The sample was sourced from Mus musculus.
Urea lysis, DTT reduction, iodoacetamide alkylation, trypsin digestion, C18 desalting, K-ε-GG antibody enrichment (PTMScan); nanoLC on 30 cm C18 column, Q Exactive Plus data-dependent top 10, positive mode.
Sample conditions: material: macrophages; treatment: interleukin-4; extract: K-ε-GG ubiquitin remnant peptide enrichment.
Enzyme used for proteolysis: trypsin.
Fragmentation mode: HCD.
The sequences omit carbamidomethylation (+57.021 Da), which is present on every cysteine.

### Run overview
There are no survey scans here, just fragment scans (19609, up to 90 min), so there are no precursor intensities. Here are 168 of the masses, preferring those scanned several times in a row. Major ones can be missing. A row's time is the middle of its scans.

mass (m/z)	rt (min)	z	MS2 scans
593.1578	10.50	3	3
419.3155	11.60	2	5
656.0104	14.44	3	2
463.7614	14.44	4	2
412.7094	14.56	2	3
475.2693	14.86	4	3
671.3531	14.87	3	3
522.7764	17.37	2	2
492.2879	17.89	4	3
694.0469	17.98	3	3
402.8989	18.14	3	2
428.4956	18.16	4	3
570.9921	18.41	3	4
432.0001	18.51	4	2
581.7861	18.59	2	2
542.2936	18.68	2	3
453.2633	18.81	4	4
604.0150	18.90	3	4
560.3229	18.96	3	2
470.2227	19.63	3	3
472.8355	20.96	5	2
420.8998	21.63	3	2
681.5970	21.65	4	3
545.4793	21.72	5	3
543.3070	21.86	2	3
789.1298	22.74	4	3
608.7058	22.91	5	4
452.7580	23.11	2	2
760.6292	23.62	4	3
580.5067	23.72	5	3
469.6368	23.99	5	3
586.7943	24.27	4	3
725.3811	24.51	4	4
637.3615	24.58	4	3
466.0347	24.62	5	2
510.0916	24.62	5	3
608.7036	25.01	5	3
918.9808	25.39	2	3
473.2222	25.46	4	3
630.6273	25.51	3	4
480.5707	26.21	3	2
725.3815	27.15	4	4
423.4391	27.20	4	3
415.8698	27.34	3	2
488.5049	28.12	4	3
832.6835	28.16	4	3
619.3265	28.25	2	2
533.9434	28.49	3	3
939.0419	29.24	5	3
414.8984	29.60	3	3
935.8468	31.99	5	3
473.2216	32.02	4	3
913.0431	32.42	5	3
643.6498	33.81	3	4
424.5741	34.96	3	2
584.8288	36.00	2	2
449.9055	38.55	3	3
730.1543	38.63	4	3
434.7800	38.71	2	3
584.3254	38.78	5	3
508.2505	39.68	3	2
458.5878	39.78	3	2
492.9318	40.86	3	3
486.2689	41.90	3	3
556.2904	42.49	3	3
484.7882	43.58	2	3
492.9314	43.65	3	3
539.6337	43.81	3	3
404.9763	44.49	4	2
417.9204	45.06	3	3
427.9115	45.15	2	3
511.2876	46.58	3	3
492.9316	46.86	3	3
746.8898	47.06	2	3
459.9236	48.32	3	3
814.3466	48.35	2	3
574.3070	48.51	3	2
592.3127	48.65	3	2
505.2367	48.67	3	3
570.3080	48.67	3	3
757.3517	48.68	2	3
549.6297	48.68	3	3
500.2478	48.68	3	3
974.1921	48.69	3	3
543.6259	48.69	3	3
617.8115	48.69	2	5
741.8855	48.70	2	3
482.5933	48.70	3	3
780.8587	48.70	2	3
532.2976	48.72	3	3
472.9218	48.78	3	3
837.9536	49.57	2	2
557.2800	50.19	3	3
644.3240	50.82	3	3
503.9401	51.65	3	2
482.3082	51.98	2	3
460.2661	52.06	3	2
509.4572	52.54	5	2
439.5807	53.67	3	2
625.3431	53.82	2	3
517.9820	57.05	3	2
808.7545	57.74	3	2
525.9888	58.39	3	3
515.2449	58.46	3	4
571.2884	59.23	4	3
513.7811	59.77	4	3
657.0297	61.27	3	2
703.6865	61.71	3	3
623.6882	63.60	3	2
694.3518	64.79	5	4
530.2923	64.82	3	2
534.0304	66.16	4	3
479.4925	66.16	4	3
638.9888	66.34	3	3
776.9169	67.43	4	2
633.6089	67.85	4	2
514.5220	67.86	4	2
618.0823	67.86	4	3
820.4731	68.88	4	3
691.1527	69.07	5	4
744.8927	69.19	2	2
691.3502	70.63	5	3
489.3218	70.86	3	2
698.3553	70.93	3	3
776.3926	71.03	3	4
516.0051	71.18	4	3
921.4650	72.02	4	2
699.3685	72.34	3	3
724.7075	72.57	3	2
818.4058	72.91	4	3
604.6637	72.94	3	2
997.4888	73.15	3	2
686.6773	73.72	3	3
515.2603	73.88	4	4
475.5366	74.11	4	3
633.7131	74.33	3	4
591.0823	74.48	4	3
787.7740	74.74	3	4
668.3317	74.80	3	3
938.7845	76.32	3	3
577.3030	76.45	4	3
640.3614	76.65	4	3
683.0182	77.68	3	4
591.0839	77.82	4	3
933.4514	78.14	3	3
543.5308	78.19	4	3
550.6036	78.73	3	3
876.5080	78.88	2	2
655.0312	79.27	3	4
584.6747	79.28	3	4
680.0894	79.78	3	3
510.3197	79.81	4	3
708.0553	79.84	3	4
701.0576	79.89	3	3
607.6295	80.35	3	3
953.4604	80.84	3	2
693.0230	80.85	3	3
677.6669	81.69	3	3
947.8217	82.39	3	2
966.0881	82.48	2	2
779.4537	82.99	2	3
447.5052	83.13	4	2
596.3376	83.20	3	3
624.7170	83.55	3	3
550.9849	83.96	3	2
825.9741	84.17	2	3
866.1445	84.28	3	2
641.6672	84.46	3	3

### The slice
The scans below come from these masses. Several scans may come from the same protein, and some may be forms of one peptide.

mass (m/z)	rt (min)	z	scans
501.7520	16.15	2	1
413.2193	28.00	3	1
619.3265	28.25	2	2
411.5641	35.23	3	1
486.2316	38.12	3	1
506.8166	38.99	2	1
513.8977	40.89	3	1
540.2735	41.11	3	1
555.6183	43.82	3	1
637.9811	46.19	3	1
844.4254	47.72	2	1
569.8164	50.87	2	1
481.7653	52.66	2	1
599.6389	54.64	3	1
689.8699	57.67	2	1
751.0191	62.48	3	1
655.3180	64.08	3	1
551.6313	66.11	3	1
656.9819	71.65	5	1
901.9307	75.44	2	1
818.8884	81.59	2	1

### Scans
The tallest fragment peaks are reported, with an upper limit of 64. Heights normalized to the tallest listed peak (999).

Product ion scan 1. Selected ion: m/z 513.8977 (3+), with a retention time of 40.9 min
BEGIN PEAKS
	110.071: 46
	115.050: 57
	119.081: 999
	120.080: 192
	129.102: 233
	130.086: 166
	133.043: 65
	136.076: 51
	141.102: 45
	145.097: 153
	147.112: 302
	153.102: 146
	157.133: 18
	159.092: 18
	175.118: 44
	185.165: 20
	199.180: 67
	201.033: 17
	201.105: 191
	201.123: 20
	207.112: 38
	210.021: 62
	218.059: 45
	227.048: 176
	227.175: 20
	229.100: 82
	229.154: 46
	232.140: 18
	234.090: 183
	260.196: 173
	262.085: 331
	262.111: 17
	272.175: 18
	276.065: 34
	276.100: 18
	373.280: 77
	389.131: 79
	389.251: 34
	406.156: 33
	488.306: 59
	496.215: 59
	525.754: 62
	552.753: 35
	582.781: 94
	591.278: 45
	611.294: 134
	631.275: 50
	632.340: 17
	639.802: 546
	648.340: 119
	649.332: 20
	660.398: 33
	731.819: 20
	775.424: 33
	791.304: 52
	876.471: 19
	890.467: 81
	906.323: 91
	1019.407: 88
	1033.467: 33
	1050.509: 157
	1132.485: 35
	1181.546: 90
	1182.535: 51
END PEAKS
Best candidate: TCPMCK[GG]CDILK, 99%
Interpreted peaks: {"y9^2": 639.802, "b2": 262.085, "y1": 147.112, "y1-H2O": 129.102, "a2": 234.090, "y2": 260.196, "y1-NH3": 130.086, "y7": 1050.509, "y5": 648.340, "internal PMCK[GG]CD": 906.323, "y8": 1181.546, "y6": 890.467, "internal CPM": 389.131, "y3": 373.280, "imm. C(cam)": 133.043, "y7^2": 525.754, "y4": 488.306, "y8^2": 591.278, "y7-NH3": 1033.467}

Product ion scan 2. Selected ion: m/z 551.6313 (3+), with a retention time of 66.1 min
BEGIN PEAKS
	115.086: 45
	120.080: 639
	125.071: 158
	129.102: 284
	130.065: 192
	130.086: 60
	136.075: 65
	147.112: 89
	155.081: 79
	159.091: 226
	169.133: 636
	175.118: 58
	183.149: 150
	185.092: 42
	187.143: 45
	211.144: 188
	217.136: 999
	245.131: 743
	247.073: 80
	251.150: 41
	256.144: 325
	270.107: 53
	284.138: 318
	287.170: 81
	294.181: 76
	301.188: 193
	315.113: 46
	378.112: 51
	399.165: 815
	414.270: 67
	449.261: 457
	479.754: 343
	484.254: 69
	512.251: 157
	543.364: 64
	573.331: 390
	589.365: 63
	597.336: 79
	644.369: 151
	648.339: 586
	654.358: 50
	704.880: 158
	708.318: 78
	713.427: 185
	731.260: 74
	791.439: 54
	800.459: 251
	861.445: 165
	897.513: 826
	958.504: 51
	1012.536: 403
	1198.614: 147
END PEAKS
Best candidate: IMLPWDPSGK[GG]IGPK, 99%
Interpreted peaks: {"a2": 217.136, "y8": 897.513, "internal PWD": 399.165, "b2": 245.131, "y11^2": 648.339, "y8^2": 449.261, "y9": 1012.536, "internal PW-CO": 256.144, "internal PW": 284.138, "y1-H2O": 129.102, "y7": 800.459, "imm. W": 159.091, "y3": 301.188, "internal LP": 211.144, "y6": 713.427, "y12^2": 704.880, "internal LPWD": 512.251, "internal LP-CO": 183.149, "y10": 1198.614, "y1": 147.112, "internal GP": 155.081, "internal PSGK[GG]I": 597.336, "y4": 414.270, "y1-NH3": 130.086, "internal PSGK[GG]IG": 654.358, "internal PS": 185.092}

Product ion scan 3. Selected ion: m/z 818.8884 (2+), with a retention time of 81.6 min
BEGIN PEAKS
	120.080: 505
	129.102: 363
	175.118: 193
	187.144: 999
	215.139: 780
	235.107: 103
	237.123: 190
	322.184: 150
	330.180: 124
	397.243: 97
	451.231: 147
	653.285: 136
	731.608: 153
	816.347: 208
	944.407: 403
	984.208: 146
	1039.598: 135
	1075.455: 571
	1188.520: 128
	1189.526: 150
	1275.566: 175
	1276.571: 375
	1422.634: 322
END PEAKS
Best candidate: TLFSLMQYSDEFR, 99%
Interpreted peaks: {"a2": 187.144, "b2": 215.139, "y8": 1075.455, "imm. F": 120.080, "y7": 944.407, "y11": 1422.634, "y6": 816.347, "y1": 175.118, "y10": 1275.566, "y2": 322.184, "y9 M+1": 1189.526, "y3": 451.231, "y5": 653.285, "y9": 1188.520, "internal FS": 235.107}

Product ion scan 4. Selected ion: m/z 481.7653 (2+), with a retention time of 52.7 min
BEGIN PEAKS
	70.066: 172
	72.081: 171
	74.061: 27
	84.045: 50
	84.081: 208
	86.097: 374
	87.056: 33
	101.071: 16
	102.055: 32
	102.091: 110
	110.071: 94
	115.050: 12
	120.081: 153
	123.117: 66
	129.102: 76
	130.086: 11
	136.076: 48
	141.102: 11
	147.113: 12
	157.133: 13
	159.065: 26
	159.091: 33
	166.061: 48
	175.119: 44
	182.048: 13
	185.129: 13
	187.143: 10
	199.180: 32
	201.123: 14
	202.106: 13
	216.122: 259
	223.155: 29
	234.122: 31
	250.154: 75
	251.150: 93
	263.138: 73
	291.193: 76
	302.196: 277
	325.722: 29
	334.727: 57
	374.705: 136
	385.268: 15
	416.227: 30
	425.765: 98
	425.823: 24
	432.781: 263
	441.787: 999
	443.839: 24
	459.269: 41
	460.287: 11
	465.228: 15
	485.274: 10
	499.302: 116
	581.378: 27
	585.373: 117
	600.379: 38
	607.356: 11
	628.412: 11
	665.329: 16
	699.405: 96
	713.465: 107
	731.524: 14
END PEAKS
Best candidate: unidentified

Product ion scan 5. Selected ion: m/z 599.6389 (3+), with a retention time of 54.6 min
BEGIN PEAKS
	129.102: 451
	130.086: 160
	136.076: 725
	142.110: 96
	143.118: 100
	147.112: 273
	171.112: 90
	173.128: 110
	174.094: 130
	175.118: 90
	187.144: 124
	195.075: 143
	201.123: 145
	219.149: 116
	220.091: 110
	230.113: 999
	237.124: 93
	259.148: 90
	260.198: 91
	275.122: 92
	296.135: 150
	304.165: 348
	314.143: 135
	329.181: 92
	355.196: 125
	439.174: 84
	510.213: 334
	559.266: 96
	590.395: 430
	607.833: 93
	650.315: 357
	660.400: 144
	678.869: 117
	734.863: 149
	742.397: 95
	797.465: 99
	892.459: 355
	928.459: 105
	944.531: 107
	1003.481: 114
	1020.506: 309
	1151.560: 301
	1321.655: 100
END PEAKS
Best candidate: TQVFGLMQK[GG]CETLK, 99%
Interpreted peaks: {"b2": 230.113, "y1-H2O": 129.102, "y5": 650.315, "y6": 892.459, "internal VFG": 304.165, "y7": 1020.506, "y8": 1151.560, "y1": 147.112, "y1-NH3": 130.086, "y11^2": 734.863, "y7-NH3": 1003.481, "y10": 1321.655, "b3": 329.181, "y2": 260.198}

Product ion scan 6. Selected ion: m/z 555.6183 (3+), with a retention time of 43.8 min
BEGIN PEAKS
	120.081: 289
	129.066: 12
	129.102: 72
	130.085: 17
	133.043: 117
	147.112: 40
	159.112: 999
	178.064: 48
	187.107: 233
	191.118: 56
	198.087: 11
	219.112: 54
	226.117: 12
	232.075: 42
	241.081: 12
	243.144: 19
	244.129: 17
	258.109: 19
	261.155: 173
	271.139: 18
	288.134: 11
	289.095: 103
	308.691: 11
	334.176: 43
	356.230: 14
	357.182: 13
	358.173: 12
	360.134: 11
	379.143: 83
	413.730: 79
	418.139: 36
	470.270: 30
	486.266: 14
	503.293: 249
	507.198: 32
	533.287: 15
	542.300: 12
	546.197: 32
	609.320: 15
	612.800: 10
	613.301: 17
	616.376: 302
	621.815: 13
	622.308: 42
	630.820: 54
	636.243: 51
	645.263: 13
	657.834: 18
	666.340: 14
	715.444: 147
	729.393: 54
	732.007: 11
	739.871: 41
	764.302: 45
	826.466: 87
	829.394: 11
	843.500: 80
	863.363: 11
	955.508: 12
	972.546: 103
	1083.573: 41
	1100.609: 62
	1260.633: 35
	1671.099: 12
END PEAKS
Best candidate: SVFACQEQVLK[GG]NK, 99%
Interpreted peaks: {"a2": 159.112, "y4": 616.376, "imm. F": 120.081, "y3": 503.293, "b2": 187.107, "y2": 261.155, "y5": 715.444, "imm. C(cam)": 133.043, "y7": 972.546, "internal CQ": 289.095, "internal FAC": 379.143, "y6": 843.500, "y1-H2O": 129.102, "y8": 1100.609, "internal FA-CO": 191.118, "internal FA": 219.112, "y9^2": 630.820, "b3": 334.176, "y9-NH3^2": 622.308, "internal AC": 232.075, "y8-NH3": 1083.573, "y11^2": 739.871, "y1": 147.112, "internal CQE": 418.139, "y9": 1260.633, "internal CQEQ": 546.197, "internal FACQ": 507.198, "internal LK[GG]N": 470.270, "y2-H2O": 243.144, "internal QE": 258.109, "y2-NH3": 244.129, "y1-NH3": 130.085, "internal LK[GG]": 356.230, "y10^2": 666.340, "y3-NH3": 486.266, "y9-H2O^2": 621.815, "internal ACQ": 360.134, "y4^2": 308.691}

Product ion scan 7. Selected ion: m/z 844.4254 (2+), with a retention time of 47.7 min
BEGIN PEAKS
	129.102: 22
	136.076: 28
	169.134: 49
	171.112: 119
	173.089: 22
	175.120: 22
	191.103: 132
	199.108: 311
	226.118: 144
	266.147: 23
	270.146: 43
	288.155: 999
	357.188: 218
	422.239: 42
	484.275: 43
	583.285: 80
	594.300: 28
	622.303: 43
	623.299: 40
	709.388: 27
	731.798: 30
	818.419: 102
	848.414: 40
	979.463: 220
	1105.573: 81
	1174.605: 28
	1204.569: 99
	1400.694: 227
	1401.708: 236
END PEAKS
Best candidate: GGK[GG]PEPPAMPQPVPTA, 90%
Interpreted peaks: {"y3": 288.155, "internal PT": 199.108, "b13 M+1": 1401.708, "b13": 1400.694, "b9": 979.463, "b3": 357.188, "internal PQ": 226.118, "y2": 191.103, "internal PT-CO": 171.112, "b11": 1204.569, "y11": 1105.573, "b5": 583.285, "y5": 484.275, "internal PPAMPQ": 622.303, "y3-H2O": 270.146, "internal PQPV": 422.239, "b8": 848.414, "y7": 709.388, "internal PPA": 266.147, "y2-H2O": 173.089}

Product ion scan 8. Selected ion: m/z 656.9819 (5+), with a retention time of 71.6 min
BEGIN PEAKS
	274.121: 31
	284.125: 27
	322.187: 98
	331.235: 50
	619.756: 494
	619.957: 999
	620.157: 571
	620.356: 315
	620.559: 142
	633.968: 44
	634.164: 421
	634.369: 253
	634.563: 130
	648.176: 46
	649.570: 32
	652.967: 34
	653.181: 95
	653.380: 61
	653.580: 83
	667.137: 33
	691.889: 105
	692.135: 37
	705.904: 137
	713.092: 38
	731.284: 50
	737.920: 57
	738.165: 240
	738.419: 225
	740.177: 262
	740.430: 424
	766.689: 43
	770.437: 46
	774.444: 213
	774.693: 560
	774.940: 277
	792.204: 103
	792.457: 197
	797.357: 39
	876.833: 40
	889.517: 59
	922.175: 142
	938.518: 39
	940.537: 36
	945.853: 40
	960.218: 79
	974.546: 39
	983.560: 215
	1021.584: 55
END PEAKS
Best candidate: unidentified

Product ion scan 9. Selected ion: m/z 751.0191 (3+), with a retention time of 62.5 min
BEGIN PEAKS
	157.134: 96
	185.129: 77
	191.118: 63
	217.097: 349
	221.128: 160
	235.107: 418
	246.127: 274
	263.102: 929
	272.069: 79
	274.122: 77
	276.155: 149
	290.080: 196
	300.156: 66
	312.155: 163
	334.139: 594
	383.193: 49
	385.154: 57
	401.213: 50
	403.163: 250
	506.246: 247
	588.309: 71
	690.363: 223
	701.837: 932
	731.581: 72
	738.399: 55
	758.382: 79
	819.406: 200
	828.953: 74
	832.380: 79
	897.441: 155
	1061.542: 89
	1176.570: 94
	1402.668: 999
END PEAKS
Best candidate: unidentified

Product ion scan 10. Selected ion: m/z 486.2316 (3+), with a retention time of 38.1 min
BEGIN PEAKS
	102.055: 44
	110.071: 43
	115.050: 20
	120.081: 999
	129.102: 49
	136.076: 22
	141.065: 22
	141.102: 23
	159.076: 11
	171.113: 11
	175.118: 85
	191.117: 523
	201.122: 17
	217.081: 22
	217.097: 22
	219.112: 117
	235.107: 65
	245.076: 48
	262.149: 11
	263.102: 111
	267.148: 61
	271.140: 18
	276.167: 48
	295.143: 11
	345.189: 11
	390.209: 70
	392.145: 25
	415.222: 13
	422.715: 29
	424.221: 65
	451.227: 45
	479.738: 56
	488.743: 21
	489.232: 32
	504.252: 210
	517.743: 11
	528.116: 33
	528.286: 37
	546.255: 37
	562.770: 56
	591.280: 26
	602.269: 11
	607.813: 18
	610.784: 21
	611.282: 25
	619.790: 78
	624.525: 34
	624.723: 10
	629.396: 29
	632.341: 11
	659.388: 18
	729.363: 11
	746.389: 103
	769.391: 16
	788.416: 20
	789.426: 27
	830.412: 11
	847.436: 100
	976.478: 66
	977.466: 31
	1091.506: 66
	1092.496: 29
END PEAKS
Best candidate: AFFDETK[GG]NNTR, 99%
Interpreted peaks: {"imm. F": 120.081, "a2": 191.117, "y4": 504.252, "b2": 219.112, "internal FD": 263.102, "y5": 746.389, "y6": 847.436, "y1": 175.118, "y9^2": 619.790, "y3": 390.209, "y7": 976.478, "y8": 1091.506, "y6^2": 424.221, "internal FD-CO": 235.107, "internal FF-CO": 267.148, "y7-H2O^2": 479.738, "internal DE": 245.076, "y2": 276.167, "imm. E": 102.055, "y8^2": 546.255, "internal FDE": 392.145, "y9-NH3^2": 611.282, "internal DE-CO": 217.081, "y7^2": 488.743, "y9-H2O^2": 610.784, "internal FF": 295.143, "y6-NH3": 830.412, "y5-NH3": 729.363}

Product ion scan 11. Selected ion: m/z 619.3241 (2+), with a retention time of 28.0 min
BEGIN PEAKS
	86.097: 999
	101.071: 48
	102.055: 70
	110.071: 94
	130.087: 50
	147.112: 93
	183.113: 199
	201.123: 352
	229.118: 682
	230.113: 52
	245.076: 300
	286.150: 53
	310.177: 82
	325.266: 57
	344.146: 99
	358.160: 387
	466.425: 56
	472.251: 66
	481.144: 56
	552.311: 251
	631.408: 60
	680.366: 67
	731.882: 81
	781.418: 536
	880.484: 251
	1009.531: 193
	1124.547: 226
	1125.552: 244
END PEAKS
Best candidate: IDEVTQK[GG]YK, 99%
Interpreted peaks: {"imm. L/I": 86.097, "b2": 229.118, "y5": 781.418, "b3": 358.160, "a2": 201.123, "internal DE": 245.076, "y3": 552.311, "y6": 880.484, "y8 M+1": 1125.552, "y8": 1124.547, "y7": 1009.531, "internal DEV": 344.146, "y1": 147.112, "y2": 310.177, "imm. E": 102.055, "y4": 680.366, "internal TQK[GG]": 472.251, "internal TQ": 230.113, "y1-NH3": 130.087, "imm. Q": 101.071}

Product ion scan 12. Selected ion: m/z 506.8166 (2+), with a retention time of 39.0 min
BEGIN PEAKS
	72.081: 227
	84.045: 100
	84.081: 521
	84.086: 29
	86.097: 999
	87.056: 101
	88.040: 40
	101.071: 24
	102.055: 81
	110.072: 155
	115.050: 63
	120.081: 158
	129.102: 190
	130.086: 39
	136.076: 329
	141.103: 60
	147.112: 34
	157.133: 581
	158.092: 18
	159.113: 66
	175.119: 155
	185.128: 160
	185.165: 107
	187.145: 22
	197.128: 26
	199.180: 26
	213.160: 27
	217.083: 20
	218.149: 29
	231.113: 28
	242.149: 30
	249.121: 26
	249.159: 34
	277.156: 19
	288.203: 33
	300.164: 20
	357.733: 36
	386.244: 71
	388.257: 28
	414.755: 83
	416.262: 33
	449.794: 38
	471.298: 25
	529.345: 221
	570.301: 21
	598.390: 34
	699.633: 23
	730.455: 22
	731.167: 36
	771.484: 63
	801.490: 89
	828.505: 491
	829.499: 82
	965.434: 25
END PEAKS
Best candidate: AIGK[GG]LQLR, 99%
Interpreted peaks: {"imm. L/I": 86.097, "a2": 157.133, "y6": 828.505, "y4": 529.345, "b2": 185.128, "y1": 175.119, "imm. Q-NH3": 84.045, "y6^2": 414.755, "y5^2": 386.244, "y5": 771.484, "y3": 416.262, "y2": 288.203, "b3": 242.149, "y7^2": 471.298, "imm. Q": 101.071, "internal GK[GG]": 300.164, "y1-NH3": 158.092}

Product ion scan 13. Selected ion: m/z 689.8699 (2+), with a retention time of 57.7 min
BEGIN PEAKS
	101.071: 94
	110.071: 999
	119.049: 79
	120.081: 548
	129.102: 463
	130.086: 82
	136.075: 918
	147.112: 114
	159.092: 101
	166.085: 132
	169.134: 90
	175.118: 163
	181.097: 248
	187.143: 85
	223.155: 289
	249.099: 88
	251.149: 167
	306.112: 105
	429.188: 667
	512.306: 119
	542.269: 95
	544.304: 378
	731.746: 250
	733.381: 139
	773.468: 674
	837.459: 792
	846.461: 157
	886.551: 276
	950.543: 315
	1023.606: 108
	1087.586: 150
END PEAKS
Best candidate: YQHIGLVVM[Oxidation]FR, 90%
Interpreted peaks: {"imm. H": 110.071, "imm. Y": 136.075, "y7": 837.459, "y7-CH4SO": 773.468, "b3": 429.188, "imm. F": 120.081, "y9^2": 544.304, "y8": 950.543, "internal HI-CO": 223.155, "y8-CH4SO": 886.551, "internal HI": 251.149, "y1": 175.118, "y9-CH4SO^2": 512.306, "y9-CH4SO": 1023.606, "b4": 542.269, "imm. Q": 101.071}

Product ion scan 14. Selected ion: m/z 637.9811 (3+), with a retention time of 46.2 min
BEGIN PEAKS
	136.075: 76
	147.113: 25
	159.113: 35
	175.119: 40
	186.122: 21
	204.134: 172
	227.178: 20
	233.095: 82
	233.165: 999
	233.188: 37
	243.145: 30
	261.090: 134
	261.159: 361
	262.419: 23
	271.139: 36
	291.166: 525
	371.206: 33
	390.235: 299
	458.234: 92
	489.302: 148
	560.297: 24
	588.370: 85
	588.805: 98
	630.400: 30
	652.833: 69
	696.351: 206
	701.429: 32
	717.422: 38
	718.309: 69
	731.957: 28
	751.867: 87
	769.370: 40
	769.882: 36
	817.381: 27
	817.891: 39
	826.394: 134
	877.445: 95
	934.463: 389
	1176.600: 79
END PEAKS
Best candidate: FIMESGAK[GG]GCEVVVSGK, 99%
Interpreted peaks: {"a2": 233.165, "y3": 291.166, "y9": 934.463, "b2": 261.159, "y4": 390.235, "y13^2": 696.351, "y2": 204.134, "y5": 489.302, "internal ME": 261.090, "y15^2": 826.394, "y10^2": 588.805, "y8": 877.445, "internal SGAK[GG]": 458.234, "y14-H2O^2": 751.867, "y6": 588.370, "internal ME-CO": 233.095, "y10": 1176.600, "y12^2": 652.833, "internal GAK[GG]": 371.206, "y15-H2O^2": 817.381, "y1": 147.113, "y2-H2O": 186.122}

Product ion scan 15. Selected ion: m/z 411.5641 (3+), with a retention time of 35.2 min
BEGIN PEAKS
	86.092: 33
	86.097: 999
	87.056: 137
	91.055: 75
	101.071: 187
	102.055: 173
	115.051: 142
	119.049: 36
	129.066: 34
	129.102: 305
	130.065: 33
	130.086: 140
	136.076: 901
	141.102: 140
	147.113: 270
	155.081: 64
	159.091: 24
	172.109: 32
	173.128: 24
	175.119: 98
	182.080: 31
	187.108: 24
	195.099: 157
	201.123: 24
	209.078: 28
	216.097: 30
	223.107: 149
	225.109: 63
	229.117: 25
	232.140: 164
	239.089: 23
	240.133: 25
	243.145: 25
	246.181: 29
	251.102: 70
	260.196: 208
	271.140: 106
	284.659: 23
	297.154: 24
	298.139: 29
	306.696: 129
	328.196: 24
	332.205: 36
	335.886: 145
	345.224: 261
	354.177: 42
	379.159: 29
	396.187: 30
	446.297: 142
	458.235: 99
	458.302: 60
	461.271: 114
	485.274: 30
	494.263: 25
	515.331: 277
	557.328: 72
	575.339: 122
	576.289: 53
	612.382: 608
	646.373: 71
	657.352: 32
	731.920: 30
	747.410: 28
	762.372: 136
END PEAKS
Best candidate: YSQK[GG]PGLLGR, 99%
Interpreted peaks: {"imm. L/I": 86.097, "imm. Y": 136.076, "y6": 612.382, "y5": 515.331, "y3": 345.224, "imm. Q": 101.071, "y2": 232.140, "a2": 223.107, "y6^2": 306.696, "internal SQK[GG]": 458.235, "y1": 175.119, "b2": 251.102, "internal PG": 155.081, "internal SQ": 216.097, "b3": 379.159, "y3-NH3": 328.196}

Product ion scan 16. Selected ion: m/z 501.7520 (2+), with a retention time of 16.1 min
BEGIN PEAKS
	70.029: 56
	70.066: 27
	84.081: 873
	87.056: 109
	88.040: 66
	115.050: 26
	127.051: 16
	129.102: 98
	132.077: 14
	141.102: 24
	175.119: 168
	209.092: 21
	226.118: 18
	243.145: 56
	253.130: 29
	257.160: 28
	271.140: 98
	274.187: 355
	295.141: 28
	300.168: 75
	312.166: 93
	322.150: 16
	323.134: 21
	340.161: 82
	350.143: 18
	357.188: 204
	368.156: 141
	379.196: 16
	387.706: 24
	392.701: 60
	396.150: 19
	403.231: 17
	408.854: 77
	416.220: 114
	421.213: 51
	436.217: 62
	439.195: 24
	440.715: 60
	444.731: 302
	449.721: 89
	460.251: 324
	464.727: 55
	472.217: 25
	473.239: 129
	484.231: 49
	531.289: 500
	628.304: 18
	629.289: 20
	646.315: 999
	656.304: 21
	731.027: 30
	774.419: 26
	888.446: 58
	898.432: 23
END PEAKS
Best candidate: NK[GG]DAGEVR, 99%
Interpreted peaks: {"y6": 646.315, "y5": 531.289, "y2": 274.187, "y4": 460.251, "y7^2": 444.731, "b2": 357.188, "y1": 175.119, "a1": 87.056, "b2-NH3": 340.161, "imm. D": 88.040, "y7-NH3^2": 436.217, "y7": 888.446, "y2-NH3": 257.160, "b3": 472.217, "y6-NH3": 629.289, "y6-H2O": 628.304, "y3": 403.231}

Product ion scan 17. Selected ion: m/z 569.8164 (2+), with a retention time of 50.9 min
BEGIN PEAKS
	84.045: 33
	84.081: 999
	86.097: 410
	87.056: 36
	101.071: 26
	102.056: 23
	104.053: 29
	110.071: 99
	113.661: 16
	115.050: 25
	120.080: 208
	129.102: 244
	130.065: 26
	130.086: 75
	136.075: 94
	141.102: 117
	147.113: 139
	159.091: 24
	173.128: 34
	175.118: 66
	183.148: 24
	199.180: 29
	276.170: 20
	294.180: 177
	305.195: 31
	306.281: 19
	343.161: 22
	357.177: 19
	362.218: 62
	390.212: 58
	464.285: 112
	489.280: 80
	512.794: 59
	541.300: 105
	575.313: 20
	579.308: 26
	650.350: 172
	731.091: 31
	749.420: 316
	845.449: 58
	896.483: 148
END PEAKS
Best candidate: K[GG]FVADGIFK, 99%
Interpreted peaks: {"imm. K-NH3": 84.081, "imm. L/I": 86.097, "y7": 749.420, "y1-H2O": 129.102, "imm. F": 120.080, "y2": 294.180, "y6": 650.350, "y8": 896.483, "y1": 147.113, "y4": 464.285, "b3": 489.280, "y1-NH3": 130.086, "a2": 362.218, "b2": 390.212, "b7": 845.449, "y5": 579.308, "internal VADG": 343.161, "y2-H2O": 276.170, "internal ADGI": 357.177}

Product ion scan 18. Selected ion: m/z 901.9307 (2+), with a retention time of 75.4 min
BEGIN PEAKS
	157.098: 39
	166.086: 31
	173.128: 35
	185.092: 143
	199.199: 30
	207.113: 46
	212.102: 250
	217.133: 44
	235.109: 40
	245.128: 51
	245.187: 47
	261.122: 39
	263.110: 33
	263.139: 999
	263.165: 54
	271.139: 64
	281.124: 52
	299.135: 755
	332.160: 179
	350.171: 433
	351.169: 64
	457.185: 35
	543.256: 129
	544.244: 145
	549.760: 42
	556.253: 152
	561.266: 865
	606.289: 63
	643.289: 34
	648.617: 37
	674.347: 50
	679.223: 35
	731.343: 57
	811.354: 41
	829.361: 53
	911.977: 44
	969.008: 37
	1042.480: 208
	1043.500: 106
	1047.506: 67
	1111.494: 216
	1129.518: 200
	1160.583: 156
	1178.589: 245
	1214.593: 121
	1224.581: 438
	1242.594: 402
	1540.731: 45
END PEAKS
Best candidate: unidentified

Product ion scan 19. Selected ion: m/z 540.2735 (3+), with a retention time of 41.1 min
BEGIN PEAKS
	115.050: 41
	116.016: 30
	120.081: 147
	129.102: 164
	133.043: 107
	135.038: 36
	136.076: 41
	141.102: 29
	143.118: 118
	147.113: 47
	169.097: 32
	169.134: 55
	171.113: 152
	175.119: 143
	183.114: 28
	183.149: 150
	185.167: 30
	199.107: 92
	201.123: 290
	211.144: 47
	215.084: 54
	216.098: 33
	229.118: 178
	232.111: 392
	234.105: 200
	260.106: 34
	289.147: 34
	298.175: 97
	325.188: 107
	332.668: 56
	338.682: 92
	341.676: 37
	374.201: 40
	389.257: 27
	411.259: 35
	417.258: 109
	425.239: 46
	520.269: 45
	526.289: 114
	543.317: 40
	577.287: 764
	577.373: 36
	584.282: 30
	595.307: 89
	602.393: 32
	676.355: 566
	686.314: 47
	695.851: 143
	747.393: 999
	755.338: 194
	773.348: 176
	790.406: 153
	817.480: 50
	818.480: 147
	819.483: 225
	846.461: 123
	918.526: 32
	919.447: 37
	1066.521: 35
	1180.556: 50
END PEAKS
Best candidate: TPVLN[Deamidated]CSVAVCK[GG]R, 90%
Interpreted peaks: {"y5": 747.393, "y3": 577.287, "y4": 676.355, "internal VC-CO": 232.111, "internal LN[Deamidated]-CO": 201.123, "b7-H2O": 755.338, "internal LN[Deamidated]": 229.118, "b7": 773.348, "a2": 171.113, "y1": 175.119, "y6": 846.461, "b5": 526.289, "y2": 417.258, "imm. C(cam)": 133.043, "b3": 298.175, "y4^2": 338.682, "b2": 199.107, "b6": 686.314, "internal PVLN[Deamidated]": 425.239, "y5^2": 374.201, "b4": 411.259, "internal VC": 260.106, "y3^2": 289.147}

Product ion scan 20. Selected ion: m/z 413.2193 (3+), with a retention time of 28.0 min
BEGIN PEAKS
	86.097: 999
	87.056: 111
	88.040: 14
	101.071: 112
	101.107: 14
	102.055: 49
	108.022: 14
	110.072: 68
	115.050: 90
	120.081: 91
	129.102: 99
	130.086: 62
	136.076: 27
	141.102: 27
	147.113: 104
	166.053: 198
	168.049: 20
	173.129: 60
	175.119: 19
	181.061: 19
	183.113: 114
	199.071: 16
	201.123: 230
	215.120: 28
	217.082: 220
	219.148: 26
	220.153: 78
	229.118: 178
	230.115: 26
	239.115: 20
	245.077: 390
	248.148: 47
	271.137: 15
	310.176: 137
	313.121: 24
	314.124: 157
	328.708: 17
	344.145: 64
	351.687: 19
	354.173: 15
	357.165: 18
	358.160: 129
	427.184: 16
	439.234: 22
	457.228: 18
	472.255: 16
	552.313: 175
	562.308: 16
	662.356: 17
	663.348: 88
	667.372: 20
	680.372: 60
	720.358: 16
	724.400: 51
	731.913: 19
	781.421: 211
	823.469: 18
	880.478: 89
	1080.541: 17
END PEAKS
The same neutral mass as scan 11, at another charge and at about the same time. Shared peaks include scan 11's b2, b3, y1, y2, y3, y4, y5 and y6.
Best candidate: IDEVTQK[GG]YK, 99%
Interpreted peaks: {"imm. L/I": 86.097, "internal DE": 245.077, "a2": 201.123, "internal DE-CO": 217.082, "y5": 781.421, "b2": 229.118, "y3": 552.313, "y2": 310.176, "b3": 358.160, "imm. Q": 101.071, "y1": 147.113, "y1-H2O": 129.102, "y6": 880.478, "y4-NH3": 663.348, "internal DEV": 344.145, "y1-NH3": 130.086, "y4": 680.372, "imm. E": 102.055, "imm. Y": 136.076, "internal TQ": 230.115, "b4": 457.228, "y4-H2O": 662.356, "imm. D": 88.040, "imm. K": 101.107}

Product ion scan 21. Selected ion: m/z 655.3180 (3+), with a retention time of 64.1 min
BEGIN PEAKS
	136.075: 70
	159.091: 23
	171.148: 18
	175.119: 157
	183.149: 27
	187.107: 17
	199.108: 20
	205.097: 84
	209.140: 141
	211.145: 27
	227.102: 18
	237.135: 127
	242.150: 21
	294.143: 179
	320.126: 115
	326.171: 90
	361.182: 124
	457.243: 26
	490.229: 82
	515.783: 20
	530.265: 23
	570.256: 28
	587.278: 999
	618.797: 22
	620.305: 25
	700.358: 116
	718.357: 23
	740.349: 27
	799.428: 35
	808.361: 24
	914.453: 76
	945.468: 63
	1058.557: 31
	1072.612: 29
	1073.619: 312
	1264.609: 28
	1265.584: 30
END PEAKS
Best candidate: FGDPLDYK[GG]DVIPEADR, 99%
Interpreted peaks: {"y5": 587.278, "y5^2": 294.143, "y1": 175.119, "y3": 361.182, "y6": 700.358, "b3": 320.126, "internal DPL": 326.171, "b2": 205.097, "y4": 490.229, "y8": 914.453, "imm. Y": 136.075, "y7": 799.428, "y5-NH3": 570.256, "b10": 1264.609, "internal PL": 211.145, "internal PL-CO": 183.149, "internal K[GG]DV": 457.243, "internal YK[GG]DV": 620.305, "b7": 808.361, "b5": 530.265, "internal PE-CO": 199.108, "internal PE": 227.102}

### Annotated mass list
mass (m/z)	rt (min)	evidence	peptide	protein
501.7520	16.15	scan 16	NK[GG]DAGEVR	Itgam
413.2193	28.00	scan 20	IDEVTQK[GG]YK	Haus7
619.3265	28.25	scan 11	IDEVTQK[GG]YK	Haus7
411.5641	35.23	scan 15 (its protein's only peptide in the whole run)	YSQK[GG]PGLLGR	Paqr7 (rests on one peptide)
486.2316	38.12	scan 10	AFFDETK[GG]NNTR	Itgam
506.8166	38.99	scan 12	AIGK[GG]LQLR	Rnf128
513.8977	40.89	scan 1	TCPMCK[GG]CDILK	Rnf128 (or a close relative)
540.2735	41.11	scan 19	TPVLN[Deamidated]CSVAVCK[GG]R	Itgam
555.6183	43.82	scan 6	SVFACQEQVLK[GG]NK	Itgam
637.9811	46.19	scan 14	FIMESGAK[GG]GCEVVVSGK	Rps3
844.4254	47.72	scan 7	GGK[GG]PEPPAMPQPVPTA	Rps3
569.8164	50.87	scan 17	K[GG]FVADGIFK	Rps3
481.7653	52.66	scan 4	unlabelled	-
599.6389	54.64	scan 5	TQVFGLMQK[GG]CETLK	Itgam
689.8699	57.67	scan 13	YQHIGLVVM[Oxidation]FR	Itgam
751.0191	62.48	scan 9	unlabelled	-
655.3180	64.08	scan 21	FGDPLDYK[GG]DVIPEADR	Itgam
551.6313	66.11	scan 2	IMLPWDPSGK[GG]IGPK	Rps3
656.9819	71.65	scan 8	unlabelled	-
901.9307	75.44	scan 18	unlabelled	-
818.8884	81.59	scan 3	TLFSLMQYSDEFR	Itgam

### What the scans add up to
- Scans 1 and 12: 2 peptides of E3 ubiquitin-protein ligase RNF128 (Rnf128, Q9D304). These scans cover residues 254-261 and 313-323 of its 428 residues. 1 of the peptides could also come from a close relative.
- Scans 2, 7, 14 and 17: 4 peptides of Small ribosomal subunit protein uS3 (Rps3, P62908). These scans cover residues 10-18, 125-141, 188-201 and 228-243 of its 243 residues.
- Scans 3, 5, 6, 10, 13, 16, 19 and 21: 8 peptides of Integrin alpha-M (Itgam, P05555). These scans cover residues 185-197, 262-277, 426-436, 634-652, 689-699, 702-715 and 1018-1030 of its 1153 residues.